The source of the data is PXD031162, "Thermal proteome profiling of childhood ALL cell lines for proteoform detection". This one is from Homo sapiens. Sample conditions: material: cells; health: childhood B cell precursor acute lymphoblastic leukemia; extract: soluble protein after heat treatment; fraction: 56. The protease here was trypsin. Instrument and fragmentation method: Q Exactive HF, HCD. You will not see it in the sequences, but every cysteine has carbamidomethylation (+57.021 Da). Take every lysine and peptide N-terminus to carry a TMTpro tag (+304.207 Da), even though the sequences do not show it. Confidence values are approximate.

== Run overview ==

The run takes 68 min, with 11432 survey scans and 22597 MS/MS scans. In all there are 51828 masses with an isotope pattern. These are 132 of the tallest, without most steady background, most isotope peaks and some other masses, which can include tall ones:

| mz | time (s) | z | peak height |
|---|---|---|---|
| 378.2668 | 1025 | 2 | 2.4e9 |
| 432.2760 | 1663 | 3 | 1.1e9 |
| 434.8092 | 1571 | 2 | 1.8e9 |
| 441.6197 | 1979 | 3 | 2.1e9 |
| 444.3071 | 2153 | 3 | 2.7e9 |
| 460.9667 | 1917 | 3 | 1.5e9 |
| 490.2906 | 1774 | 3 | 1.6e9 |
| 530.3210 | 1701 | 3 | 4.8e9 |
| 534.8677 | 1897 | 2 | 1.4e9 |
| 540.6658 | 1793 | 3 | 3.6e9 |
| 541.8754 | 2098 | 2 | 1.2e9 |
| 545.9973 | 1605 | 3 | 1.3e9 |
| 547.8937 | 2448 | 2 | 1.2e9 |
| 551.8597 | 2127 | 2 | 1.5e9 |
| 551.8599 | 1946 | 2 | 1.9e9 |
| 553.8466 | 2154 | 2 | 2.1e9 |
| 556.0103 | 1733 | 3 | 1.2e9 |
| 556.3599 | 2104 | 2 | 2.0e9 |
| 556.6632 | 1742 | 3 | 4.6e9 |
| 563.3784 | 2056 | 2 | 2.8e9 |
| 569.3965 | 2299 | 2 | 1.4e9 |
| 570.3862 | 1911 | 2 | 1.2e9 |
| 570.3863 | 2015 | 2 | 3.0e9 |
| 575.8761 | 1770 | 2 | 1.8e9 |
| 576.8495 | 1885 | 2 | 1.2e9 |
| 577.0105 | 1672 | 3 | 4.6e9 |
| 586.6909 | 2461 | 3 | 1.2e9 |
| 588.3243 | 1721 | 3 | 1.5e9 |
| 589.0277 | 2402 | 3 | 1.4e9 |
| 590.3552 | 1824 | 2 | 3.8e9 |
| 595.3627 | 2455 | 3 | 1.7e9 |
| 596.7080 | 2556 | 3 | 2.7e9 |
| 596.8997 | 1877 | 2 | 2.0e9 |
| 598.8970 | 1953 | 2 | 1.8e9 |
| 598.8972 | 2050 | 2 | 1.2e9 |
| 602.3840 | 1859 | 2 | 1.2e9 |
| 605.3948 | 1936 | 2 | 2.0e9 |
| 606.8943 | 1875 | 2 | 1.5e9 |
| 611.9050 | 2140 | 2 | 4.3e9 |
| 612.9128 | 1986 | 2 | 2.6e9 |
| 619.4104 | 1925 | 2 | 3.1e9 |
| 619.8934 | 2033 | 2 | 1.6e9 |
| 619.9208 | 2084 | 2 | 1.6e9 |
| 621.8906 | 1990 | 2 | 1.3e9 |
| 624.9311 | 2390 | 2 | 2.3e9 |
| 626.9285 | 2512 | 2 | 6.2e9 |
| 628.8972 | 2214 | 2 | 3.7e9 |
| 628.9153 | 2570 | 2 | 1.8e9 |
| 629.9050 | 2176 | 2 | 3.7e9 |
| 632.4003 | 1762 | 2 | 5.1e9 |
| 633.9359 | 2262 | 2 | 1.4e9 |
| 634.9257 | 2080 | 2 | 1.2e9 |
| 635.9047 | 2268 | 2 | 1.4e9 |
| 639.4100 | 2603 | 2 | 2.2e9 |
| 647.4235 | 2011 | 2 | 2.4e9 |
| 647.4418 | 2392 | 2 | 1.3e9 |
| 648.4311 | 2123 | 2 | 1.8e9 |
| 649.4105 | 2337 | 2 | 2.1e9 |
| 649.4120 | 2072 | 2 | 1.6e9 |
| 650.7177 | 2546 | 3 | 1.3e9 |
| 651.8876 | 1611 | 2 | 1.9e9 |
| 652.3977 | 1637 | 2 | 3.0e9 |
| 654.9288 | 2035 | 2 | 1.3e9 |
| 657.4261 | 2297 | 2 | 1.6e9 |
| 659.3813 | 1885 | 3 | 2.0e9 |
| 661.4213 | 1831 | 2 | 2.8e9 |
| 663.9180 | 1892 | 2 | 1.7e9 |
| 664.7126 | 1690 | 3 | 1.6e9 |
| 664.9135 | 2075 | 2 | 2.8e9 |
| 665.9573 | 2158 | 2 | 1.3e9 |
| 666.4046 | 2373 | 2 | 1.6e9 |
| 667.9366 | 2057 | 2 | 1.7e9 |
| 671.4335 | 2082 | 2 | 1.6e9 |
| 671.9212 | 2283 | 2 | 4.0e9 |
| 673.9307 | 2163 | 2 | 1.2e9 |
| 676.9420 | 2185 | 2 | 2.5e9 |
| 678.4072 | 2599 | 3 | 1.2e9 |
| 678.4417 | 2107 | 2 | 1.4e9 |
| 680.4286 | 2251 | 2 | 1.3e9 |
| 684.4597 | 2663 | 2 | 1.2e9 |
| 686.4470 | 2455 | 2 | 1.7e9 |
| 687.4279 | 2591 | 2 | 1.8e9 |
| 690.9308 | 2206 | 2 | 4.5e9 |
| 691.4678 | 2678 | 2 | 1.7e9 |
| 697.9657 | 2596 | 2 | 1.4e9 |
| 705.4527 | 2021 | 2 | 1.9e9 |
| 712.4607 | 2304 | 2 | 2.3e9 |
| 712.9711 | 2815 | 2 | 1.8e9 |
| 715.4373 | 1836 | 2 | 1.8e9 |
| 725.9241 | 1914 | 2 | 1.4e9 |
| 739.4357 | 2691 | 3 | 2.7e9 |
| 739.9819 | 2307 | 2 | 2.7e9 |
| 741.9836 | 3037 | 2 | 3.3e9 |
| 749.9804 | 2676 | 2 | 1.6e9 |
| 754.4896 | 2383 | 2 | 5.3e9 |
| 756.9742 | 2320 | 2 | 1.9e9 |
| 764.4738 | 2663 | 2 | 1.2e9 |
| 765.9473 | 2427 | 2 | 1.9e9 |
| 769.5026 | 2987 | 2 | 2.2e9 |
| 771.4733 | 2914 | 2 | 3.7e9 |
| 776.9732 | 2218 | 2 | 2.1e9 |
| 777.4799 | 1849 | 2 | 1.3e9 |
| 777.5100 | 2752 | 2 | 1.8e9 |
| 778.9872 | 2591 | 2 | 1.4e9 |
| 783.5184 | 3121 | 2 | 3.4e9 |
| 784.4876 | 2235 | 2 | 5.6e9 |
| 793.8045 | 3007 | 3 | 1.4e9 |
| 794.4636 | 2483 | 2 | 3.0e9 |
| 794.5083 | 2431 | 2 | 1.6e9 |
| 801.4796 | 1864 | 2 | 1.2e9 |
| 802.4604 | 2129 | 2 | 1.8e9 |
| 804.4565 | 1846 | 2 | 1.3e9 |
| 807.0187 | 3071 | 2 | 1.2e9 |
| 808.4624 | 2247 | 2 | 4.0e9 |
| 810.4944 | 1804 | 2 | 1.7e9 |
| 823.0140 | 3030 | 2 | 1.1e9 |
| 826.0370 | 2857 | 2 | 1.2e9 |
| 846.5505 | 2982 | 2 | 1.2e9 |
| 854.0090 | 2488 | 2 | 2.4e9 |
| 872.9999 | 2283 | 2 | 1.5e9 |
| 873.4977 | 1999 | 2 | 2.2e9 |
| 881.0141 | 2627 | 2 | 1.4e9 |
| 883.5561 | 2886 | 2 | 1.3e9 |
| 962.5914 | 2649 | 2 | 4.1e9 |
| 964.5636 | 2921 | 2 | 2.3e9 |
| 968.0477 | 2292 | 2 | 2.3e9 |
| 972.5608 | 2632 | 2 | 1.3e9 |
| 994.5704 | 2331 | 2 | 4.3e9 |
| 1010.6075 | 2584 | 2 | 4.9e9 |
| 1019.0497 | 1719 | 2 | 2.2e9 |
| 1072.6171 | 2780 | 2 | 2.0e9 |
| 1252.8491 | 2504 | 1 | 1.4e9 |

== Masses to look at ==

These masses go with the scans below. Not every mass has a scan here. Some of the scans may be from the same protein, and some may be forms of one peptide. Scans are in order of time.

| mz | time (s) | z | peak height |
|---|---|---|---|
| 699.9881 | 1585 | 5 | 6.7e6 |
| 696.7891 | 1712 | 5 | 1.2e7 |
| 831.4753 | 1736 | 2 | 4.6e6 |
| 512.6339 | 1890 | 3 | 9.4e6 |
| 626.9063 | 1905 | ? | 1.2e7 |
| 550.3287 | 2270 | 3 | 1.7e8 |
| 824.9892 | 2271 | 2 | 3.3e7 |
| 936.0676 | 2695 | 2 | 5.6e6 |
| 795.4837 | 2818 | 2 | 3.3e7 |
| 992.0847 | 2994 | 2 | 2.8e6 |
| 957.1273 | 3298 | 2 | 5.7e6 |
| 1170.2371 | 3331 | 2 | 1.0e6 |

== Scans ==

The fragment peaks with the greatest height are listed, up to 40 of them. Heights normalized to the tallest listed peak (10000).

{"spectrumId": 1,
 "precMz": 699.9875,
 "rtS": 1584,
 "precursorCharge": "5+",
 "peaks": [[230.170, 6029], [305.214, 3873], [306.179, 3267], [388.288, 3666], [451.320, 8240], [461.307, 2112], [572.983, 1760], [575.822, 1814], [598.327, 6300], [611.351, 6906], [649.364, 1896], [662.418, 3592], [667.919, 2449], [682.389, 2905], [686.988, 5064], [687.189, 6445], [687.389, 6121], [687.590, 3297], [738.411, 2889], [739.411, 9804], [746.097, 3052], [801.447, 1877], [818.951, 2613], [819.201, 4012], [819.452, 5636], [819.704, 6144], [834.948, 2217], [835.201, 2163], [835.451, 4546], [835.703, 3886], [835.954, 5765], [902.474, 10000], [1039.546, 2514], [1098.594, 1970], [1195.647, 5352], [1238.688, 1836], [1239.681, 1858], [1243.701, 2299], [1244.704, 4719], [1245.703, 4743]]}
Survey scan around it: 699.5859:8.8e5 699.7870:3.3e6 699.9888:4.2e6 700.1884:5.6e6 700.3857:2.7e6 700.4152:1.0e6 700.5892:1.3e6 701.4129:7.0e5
Fragment annotation:
| m/z | ion |
|---|---|
| 902.474 | y(5) |
| 739.411 | y(4) |
| 451.320 | y(1) |
| 611.351 | y(2) |
| 687.189 | p-64^5 13C |
| 598.327 | y(8)^2 |
| 687.389 | p-64^5 13C2 |
| 1195.647 | y(8) |
| 686.988 | p-64^5 |
| 305.214 | whole tag |
| 687.590 | p-64^5 13C3 |
| 306.179 | y(2)^2 |
| 682.389 | y(3) |
| 1098.594 | y(7) |
| 1238.688 | b(14)-18^2 |
Proposed peptides:
- RPMGQM[Oxidation]KPDDSKPPVYGACK at M+1, probability 0.55
- RPM[Oxidation]GQMKPDDSKPPVYGACK at M+1, probability 0.35

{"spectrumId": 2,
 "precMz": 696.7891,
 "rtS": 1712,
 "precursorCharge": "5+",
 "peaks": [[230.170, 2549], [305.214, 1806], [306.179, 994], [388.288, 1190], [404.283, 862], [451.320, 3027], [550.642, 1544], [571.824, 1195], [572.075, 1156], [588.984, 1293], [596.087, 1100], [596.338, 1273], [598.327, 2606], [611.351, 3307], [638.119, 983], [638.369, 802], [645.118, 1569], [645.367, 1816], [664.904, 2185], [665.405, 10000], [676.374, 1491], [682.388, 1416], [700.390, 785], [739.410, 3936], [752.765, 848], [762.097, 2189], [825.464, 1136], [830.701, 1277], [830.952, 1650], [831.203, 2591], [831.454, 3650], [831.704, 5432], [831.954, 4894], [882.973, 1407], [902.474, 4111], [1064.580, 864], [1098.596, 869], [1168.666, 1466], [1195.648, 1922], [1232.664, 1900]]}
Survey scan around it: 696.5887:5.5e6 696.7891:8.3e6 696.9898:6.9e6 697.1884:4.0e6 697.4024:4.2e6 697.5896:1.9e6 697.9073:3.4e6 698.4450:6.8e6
Fragment annotation:
| m/z | ion |
|---|---|
| 902.474 | y(5) |
| 739.410 | y(4) |
| 611.351 | y(2) |
| 451.320 | y(1) |
| 598.327 | y(8)^2 |
| 762.097 | b(12)^3 |
| 1195.648 | y(8) |
| 305.214 | whole tag |
| 550.642 | b(9)^3 |
| 682.388 | y(3) |
| 882.973 | b(10)^2 |
| 588.984 | b(10)^3 |
| 825.464 | b(9)^2 |
| 306.179 | y(2)^2 |
| 1098.596 | y(7) |
Proposed peptides:
- RPMGQMKPDDSKPPVYGACK at M+1, probability 0.90

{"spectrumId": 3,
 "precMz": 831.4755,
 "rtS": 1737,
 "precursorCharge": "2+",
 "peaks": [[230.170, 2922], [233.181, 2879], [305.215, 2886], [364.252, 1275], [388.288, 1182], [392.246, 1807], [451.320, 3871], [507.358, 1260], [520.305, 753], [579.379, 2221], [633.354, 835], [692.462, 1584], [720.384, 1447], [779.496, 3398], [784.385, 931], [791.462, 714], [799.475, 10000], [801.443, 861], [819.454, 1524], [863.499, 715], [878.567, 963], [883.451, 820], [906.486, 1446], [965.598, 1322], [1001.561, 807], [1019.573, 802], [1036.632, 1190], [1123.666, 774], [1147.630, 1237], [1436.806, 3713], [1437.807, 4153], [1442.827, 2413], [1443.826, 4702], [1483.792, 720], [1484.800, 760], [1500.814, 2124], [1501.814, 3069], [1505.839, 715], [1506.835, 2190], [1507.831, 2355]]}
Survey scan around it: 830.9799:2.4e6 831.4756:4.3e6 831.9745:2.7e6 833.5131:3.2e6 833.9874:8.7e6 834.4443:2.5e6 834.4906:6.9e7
Fragment annotation:
| m/z | ion |
|---|---|
| 799.475 | p-64^2 |
| 451.320 | y(1) |
| 779.496 | y(4) |
| 305.215 | whole tag |
| 579.379 | y(2) |
| 392.246 | b(1) |
| 692.462 | y(3) |
| 819.454 | b(6)-64 |
| 720.384 | b(5)-64 |
| 906.486 | b(7)-64 |
| 965.598 | y(6) |
| 364.252 | a(1) |
| 1147.630 | b(9)-64 |
| 1036.632 | y(7) |
| 878.567 | y(5) |
| 784.385 | b(5) |
| 633.354 | b(4)-64 |
| 883.451 | b(6) |
| 1019.573 | b(8)-64 |
| 1123.666 | y(8) |
Proposed peptides:
- SM[Oxidation]SASVSLQK, probability 0.99

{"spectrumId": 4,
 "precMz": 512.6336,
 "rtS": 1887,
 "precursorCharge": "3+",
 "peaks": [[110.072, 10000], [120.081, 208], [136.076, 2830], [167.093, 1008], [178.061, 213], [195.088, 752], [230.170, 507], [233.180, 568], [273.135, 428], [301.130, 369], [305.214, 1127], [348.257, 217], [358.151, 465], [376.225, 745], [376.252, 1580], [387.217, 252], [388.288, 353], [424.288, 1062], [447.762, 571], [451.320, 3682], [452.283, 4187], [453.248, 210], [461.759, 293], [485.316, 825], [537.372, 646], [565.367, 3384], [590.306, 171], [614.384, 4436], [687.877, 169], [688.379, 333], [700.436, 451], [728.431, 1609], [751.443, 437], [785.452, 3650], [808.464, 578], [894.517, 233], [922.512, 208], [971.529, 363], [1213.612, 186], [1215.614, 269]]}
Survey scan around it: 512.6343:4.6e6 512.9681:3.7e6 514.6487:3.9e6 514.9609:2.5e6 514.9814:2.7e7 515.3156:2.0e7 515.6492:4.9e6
Fragment annotation:
| m/z | ion |
|---|---|
| 110.072 | Imm-H |
| 614.384 | y(2) |
| 452.283 | b(1) |
| 451.320 | y(1) |
| 785.452 | b(4) |
| 565.367 | b(2) |
| 136.076 | Imm-Y |
| 728.431 | b(3) |
| 305.214 | whole tag |
| 424.288 | a(1) |
| 167.093 | internal-GH-28 |
| 195.088 | internal-GH |
| 376.225 | y(3)^2 |
| 537.372 | a(2) |
| 808.464 | y(4) |
| 358.151 | internal-YGH |
| 700.436 | a(3) |
| 751.443 | y(3) |
| 273.135 | internal-HY-28 |
| 301.130 | internal-HY |
| 971.529 | y(5) |
| 461.759 | b(5)^2 |
| 894.517 | a(5) |
| 922.512 | b(5) |
| 120.081 | Imm-F |
Proposed peptides:
- FIYGHYK, probability 0.99

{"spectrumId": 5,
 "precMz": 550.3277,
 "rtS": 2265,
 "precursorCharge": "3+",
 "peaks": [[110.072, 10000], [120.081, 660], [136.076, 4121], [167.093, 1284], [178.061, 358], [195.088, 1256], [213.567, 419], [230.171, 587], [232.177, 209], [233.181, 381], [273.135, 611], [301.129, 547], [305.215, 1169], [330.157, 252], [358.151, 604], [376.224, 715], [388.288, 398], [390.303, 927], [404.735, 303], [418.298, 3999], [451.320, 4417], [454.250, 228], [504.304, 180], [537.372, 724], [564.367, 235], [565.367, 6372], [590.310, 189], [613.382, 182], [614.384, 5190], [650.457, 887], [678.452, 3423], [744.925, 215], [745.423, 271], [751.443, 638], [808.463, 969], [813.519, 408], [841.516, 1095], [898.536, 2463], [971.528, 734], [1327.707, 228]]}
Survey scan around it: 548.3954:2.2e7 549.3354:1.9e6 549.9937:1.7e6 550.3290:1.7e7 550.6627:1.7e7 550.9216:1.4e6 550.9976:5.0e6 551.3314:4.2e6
Against scan 4, the neutral mass is about 113.08 Da heavier. Shared peaks include that scan's y(1), y(2), y(3), y(3)^2, y(4) and y(5). Shifted by that mass: that scan's b(1) to 565.367 (b(2) here), b(2) to 678.452 (b(3) here), b(3) to 841.516 (b(4) here), b(4) to 898.536 (b(5) here).
Fragment annotation:
| m/z | ion |
|---|---|
| 110.072 | Imm-H |
| 565.367 | b(2) |
| 614.384 | y(2) |
| 451.320 | y(1) |
| 136.076 | Imm-Y |
| 418.298 | b(1) |
| 678.452 | b(3) |
| 898.536 | b(5) |
| 167.093 | internal-GH-28 |
| 195.088 | internal-GH |
| 305.215 | whole tag |
| 841.516 | b(4) |
| 808.463 | y(4) |
| 390.303 | a(1) |
| 650.457 | a(3) |
| 971.528 | y(5) |
| 537.372 | a(2) |
| 376.224 | y(3)^2 |
| 120.081 | Imm-F |
| 751.443 | y(3) |
| 273.135 | internal-HY-28 |
| 358.151 | internal-YGH |
| 301.129 | internal-HY |
| 813.519 | a(4) |
| 404.735 | y(4)^2 |
Proposed peptides:
- LFIYGHYK, probability 0.99

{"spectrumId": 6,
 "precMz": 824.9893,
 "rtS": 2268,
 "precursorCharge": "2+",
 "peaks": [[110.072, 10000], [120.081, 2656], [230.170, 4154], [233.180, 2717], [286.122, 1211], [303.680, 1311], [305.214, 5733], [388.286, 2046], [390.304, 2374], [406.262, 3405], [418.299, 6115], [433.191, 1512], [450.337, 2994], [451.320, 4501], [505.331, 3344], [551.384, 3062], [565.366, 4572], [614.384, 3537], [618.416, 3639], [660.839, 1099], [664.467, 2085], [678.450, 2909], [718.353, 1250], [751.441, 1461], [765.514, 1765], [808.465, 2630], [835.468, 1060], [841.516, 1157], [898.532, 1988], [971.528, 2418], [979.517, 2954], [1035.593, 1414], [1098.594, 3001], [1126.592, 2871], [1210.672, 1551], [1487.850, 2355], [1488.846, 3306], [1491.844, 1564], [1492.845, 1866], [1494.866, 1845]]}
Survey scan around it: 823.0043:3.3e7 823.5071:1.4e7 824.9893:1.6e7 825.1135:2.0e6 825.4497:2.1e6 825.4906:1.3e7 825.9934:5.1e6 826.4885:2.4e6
The same neutral mass as scan 5, at another charge and at about the same time. Recurring here: scan 5's b(3), b(4), b(5), y(1), y(2), y(3), y(4) and y(5).
Fragment annotation:
| m/z | ion |
|---|---|
| 110.072 | Imm-H |
| 418.299 | b(1) |
| 305.214 | whole tag |
| 565.366 | b(2) |
| 451.320 | y(1) |
| 614.384 | y(2) |
| 678.450 | b(3) |
| 120.081 | Imm-F |
| 808.465 | y(4) |
| 971.528 | y(5) |
| 390.304 | a(1) |
| 898.532 | b(5) |
| 751.441 | y(3) |
| 1035.593 | b(6) |
| 841.516 | b(4) |
Proposed peptides:
- LFIYGHYK, probability 0.99

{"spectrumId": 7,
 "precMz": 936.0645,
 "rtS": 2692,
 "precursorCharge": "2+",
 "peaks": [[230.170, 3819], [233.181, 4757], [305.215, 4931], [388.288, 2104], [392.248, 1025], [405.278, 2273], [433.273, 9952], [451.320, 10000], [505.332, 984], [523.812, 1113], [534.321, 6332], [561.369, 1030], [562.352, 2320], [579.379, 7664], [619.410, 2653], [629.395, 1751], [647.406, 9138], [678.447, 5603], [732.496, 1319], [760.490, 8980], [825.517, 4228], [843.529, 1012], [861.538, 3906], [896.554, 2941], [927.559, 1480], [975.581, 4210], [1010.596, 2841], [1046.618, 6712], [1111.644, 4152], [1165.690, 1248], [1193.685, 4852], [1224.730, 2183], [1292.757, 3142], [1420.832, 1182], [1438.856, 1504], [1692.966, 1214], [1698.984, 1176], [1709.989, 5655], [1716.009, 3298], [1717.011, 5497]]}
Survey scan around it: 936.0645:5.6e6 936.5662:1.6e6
Fragment annotation:
| m/z | ion |
|---|---|
| 451.320 | y(1) |
| 433.273 | b(1) |
| 647.406 | b(3) |
| 760.490 | b(4) |
| 579.379 | y(2) |
| 1046.618 | b(7) |
| 534.321 | b(2) |
| 678.447 | y(3) |
| 305.215 | whole tag |
| 1193.685 | b(8) |
| 825.517 | y(4) |
| 975.581 | b(6) |
| 1111.644 | y(7) |
| 861.538 | b(5) |
| 1292.757 | b(9) |
| 896.554 | y(5) |
| 1010.596 | y(6) |
| 619.410 | a(3) |
| 562.352 | y(2)-17 |
| 405.278 | a(1) |
| 1224.730 | y(8) |
| 629.395 | b(3)-18 |
| 1438.856 | y(10) |
| 927.559 | p-17^2 |
| 732.496 | a(4) |
| 1165.690 | a(8) |
| 561.369 | y(2)-18 |
| 843.529 | b(5)-18 |
Proposed peptides:
- QTLLTNAFVQK, probability 0.99

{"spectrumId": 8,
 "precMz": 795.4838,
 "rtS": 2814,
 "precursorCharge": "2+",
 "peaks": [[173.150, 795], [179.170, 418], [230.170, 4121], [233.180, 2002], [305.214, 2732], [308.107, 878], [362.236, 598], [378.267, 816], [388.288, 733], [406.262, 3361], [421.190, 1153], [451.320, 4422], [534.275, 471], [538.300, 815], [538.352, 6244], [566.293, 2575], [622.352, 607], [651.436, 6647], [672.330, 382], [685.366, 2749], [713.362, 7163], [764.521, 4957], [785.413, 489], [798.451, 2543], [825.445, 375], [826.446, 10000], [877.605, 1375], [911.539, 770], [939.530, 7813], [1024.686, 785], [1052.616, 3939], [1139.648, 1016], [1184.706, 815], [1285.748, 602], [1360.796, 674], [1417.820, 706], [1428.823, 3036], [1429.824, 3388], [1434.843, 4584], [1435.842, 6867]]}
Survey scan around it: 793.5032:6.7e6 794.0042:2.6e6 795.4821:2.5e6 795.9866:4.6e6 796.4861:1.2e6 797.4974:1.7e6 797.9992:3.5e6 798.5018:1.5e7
Fragment annotation:
| m/z | ion |
|---|---|
| 826.446 | b(4) |
| 939.530 | b(5) |
| 713.362 | b(3) |
| 651.436 | y(3) |
| 538.352 | y(2) |
| 764.521 | y(4) |
| 451.320 | y(1) |
| 1052.616 | b(6) |
| 406.262 | b(1) |
| 685.366 | a(3) |
| 305.214 | whole tag |
| 566.293 | b(2) |
| 798.451 | a(4) |
| 877.605 | y(5) |
| 421.190 | internal-CFI |
| 1139.648 | b(7) |
| 308.107 | internal-CF |
| 378.267 | a(1) |
| 538.300 | a(2) |
| 1184.706 | y(7) |
| 911.539 | a(5) |
| 534.275 | internal-CFII |
Proposed peptides:
- TCFIILSK, probability 0.99

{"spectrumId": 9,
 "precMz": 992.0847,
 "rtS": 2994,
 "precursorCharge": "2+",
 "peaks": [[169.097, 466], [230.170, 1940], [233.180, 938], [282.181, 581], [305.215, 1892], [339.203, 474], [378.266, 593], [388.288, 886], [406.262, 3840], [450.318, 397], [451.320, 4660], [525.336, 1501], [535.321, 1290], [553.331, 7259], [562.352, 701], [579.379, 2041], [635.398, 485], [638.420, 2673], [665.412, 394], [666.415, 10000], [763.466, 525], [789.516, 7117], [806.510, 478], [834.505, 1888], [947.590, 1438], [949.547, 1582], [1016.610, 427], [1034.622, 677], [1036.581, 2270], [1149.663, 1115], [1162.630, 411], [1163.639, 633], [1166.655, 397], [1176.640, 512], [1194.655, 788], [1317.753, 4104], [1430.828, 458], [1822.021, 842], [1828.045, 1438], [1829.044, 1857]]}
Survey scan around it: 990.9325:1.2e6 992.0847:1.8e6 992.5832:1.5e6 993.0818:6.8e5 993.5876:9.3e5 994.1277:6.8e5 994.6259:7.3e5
Fragment annotation:
| m/z | ion |
|---|---|
| 666.415 | b(3) |
| 553.331 | b(2) |
| 789.516 | y(4) |
| 451.320 | y(1) |
| 1317.753 | y(9) |
| 406.262 | b(1) |
| 638.420 | a(3) |
| 1036.581 | y(6) |
| 579.379 | y(2) |
| 305.215 | whole tag |
| 834.505 | b(5) |
| 949.547 | y(5) |
| 525.336 | a(2) |
| 947.590 | b(6) |
| 535.321 | b(2)-18 |
| 1149.663 | y(7) |
| 1194.655 | b(8) |
| 562.352 | y(2)-17 |
| 1034.622 | b(7) |
| 378.266 | a(1) |
| 282.181 | internal-LPA |
| 763.466 | b(4) |
| 1176.640 | b(8)-18 |
| 806.510 | a(5) |
| 339.203 | internal-PLQ |
| 169.097 | internal-PA |
| 1430.828 | y(10) |
| 1016.610 | b(7)-18 |
| 1166.655 | a(8) |
Proposed peptides:
- TFLPALSCPLQK, probability 0.99

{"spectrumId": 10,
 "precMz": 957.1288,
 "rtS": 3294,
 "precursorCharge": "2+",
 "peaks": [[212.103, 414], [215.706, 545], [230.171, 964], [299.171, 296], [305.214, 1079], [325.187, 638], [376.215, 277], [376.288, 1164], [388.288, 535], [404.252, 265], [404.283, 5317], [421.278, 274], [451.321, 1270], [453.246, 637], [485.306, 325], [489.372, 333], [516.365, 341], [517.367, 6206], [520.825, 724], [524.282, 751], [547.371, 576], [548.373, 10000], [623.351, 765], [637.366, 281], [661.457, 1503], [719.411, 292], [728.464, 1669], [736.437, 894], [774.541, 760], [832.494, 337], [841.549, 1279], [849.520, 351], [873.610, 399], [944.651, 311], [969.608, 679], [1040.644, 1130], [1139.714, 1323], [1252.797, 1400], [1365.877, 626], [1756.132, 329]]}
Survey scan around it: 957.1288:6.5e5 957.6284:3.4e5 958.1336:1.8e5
Fragment annotation:
| m/z | ion |
|---|---|
| 548.373 | y(2) |
| 517.367 | b(2) |
| 404.283 | b(1) |
| 728.464 | b(4) |
| 661.457 | y(3) |
| 1252.797 | b(9) |
| 1139.714 | b(8) |
| 841.549 | b(5) |
| 451.321 | y(1) |
| 376.288 | a(1) |
| 1040.644 | b(7) |
| 305.214 | whole tag |
| 623.351 | internal-PNIQAV |
| 774.541 | y(4) |
| 524.282 | internal-PNIQA |
| 969.608 | b(6) |
| 325.187 | internal-LPN |
| 453.246 | internal-PNIQ |
| 1365.877 | b(10) |
| 212.103 | internal-PN |
| 873.610 | y(5) |
| 489.372 | a(2) |
| 944.651 | y(6) |
| 299.171 | internal-QAV |
Proposed peptides:
- VLPNIQAVLLPK, probability 0.99

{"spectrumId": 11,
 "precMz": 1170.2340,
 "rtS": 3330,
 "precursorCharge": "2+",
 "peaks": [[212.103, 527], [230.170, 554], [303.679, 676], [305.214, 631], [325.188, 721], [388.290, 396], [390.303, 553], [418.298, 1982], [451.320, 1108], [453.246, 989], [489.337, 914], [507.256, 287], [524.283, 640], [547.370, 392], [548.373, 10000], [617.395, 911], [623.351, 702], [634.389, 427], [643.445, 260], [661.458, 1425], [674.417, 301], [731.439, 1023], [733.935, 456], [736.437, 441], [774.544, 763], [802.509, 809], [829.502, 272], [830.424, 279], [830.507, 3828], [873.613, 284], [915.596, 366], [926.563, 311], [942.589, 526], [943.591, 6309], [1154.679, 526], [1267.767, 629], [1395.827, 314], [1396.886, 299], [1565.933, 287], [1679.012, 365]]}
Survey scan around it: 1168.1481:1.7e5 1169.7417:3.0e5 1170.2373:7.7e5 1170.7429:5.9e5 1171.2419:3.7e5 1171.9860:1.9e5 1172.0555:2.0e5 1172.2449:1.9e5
Against scan 10, the neutral mass is about 426.21 Da heavier. Shared peaks include scan 10's y(1), y(2), y(3), y(4) and y(5). Moved by the same mass: scan 10's b(1) to 830.507 (b(6) here), b(2) to 943.591 (b(7) here), b(4) to 1154.679 (b(9) here), b(5) to 1267.767 (b(10) here), b(6) to 1395.827 (b(11) here).
Fragment annotation:
| m/z | ion |
|---|---|
| 548.373 | y(2) |
| 943.591 | b(7) |
| 830.507 | b(6) |
| 418.298 | b(1) |
| 661.458 | y(3) |
| 451.320 | y(1) |
| 731.439 | b(5) |
| 453.246 | internal-PNIQ |
| 489.337 | b(2) |
| 617.395 | b(3) |
| 802.509 | a(6) |
| 774.544 | y(4) |
| 325.188 | internal-LPN |
| 623.351 | internal-PNIQAV |
| 524.283 | internal-PNIQA |
| 305.214 | whole tag |
| 1267.767 | b(10) |
| 390.303 | a(1) |
| 212.103 | internal-PN |
| 1154.679 | b(9) |
| 915.596 | a(7) |
| 1679.012 | b(14) |
| 1395.827 | b(11) |
| 926.563 | b(7)-17 |
| 674.417 | b(4) |
| 1396.886 | y(10) |
| 1565.933 | b(13) |
| 873.613 | y(5) |
| 643.445 | y(3)-18 |
Proposed peptides:
- IAQGGVLPNIQAVLLPK, probability 0.99

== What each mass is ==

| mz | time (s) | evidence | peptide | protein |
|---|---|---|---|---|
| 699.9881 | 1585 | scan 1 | RPMGQM[Oxidation]KPDDSKPPVYGACK at M+1 (site uncertain) | FAH |
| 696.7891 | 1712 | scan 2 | RPMGQMKPDDSKPPVYGACK at M+1 | FAH |
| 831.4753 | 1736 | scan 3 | SM[Oxidation]SASVSLQK | KNTC1 |
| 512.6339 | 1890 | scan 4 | FIYGHYK | DBI |
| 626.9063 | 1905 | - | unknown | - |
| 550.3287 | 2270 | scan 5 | LFIYGHYK | DBI |
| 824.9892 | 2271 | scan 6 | LFIYGHYK | DBI |
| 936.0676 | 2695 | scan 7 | QTLLTNAFVQK | KNTC1 |
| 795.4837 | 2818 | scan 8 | TCFIILSK | XPOT |
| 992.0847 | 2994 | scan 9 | TFLPALSCPLQK | XPOT |
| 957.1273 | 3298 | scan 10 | VLPNIQAVLLPK | H2AC1 (or a close relative) |
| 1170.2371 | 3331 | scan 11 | IAQGGVLPNIQAVLLPK | H2AC1 (or a close relative) |

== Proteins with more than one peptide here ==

- Scans 3 and 7: 2 peptides of Kinetochore-associated protein 1 (KNTC1, P50748). These scans cover residues 117-127 and 590-599 of its 2209 residues.
- Scans 4, 5 and 6: 2 peptides of Acyl-CoA-binding protein (DBI, P07108). These scans cover residues 26-33 of its 87 residues.
- Scans 8 and 9: 2 peptides of Exportin-T (XPOT, O43592). These scans cover residues 686-697 and 844-851 of its 962 residues.
- Scans 10 and 11: 2 peptides of Histone H2A type 1-A (H2AC1, Q96QV6). These scans cover residues 103-119 of its 131 residues. Each could also come from a close relative.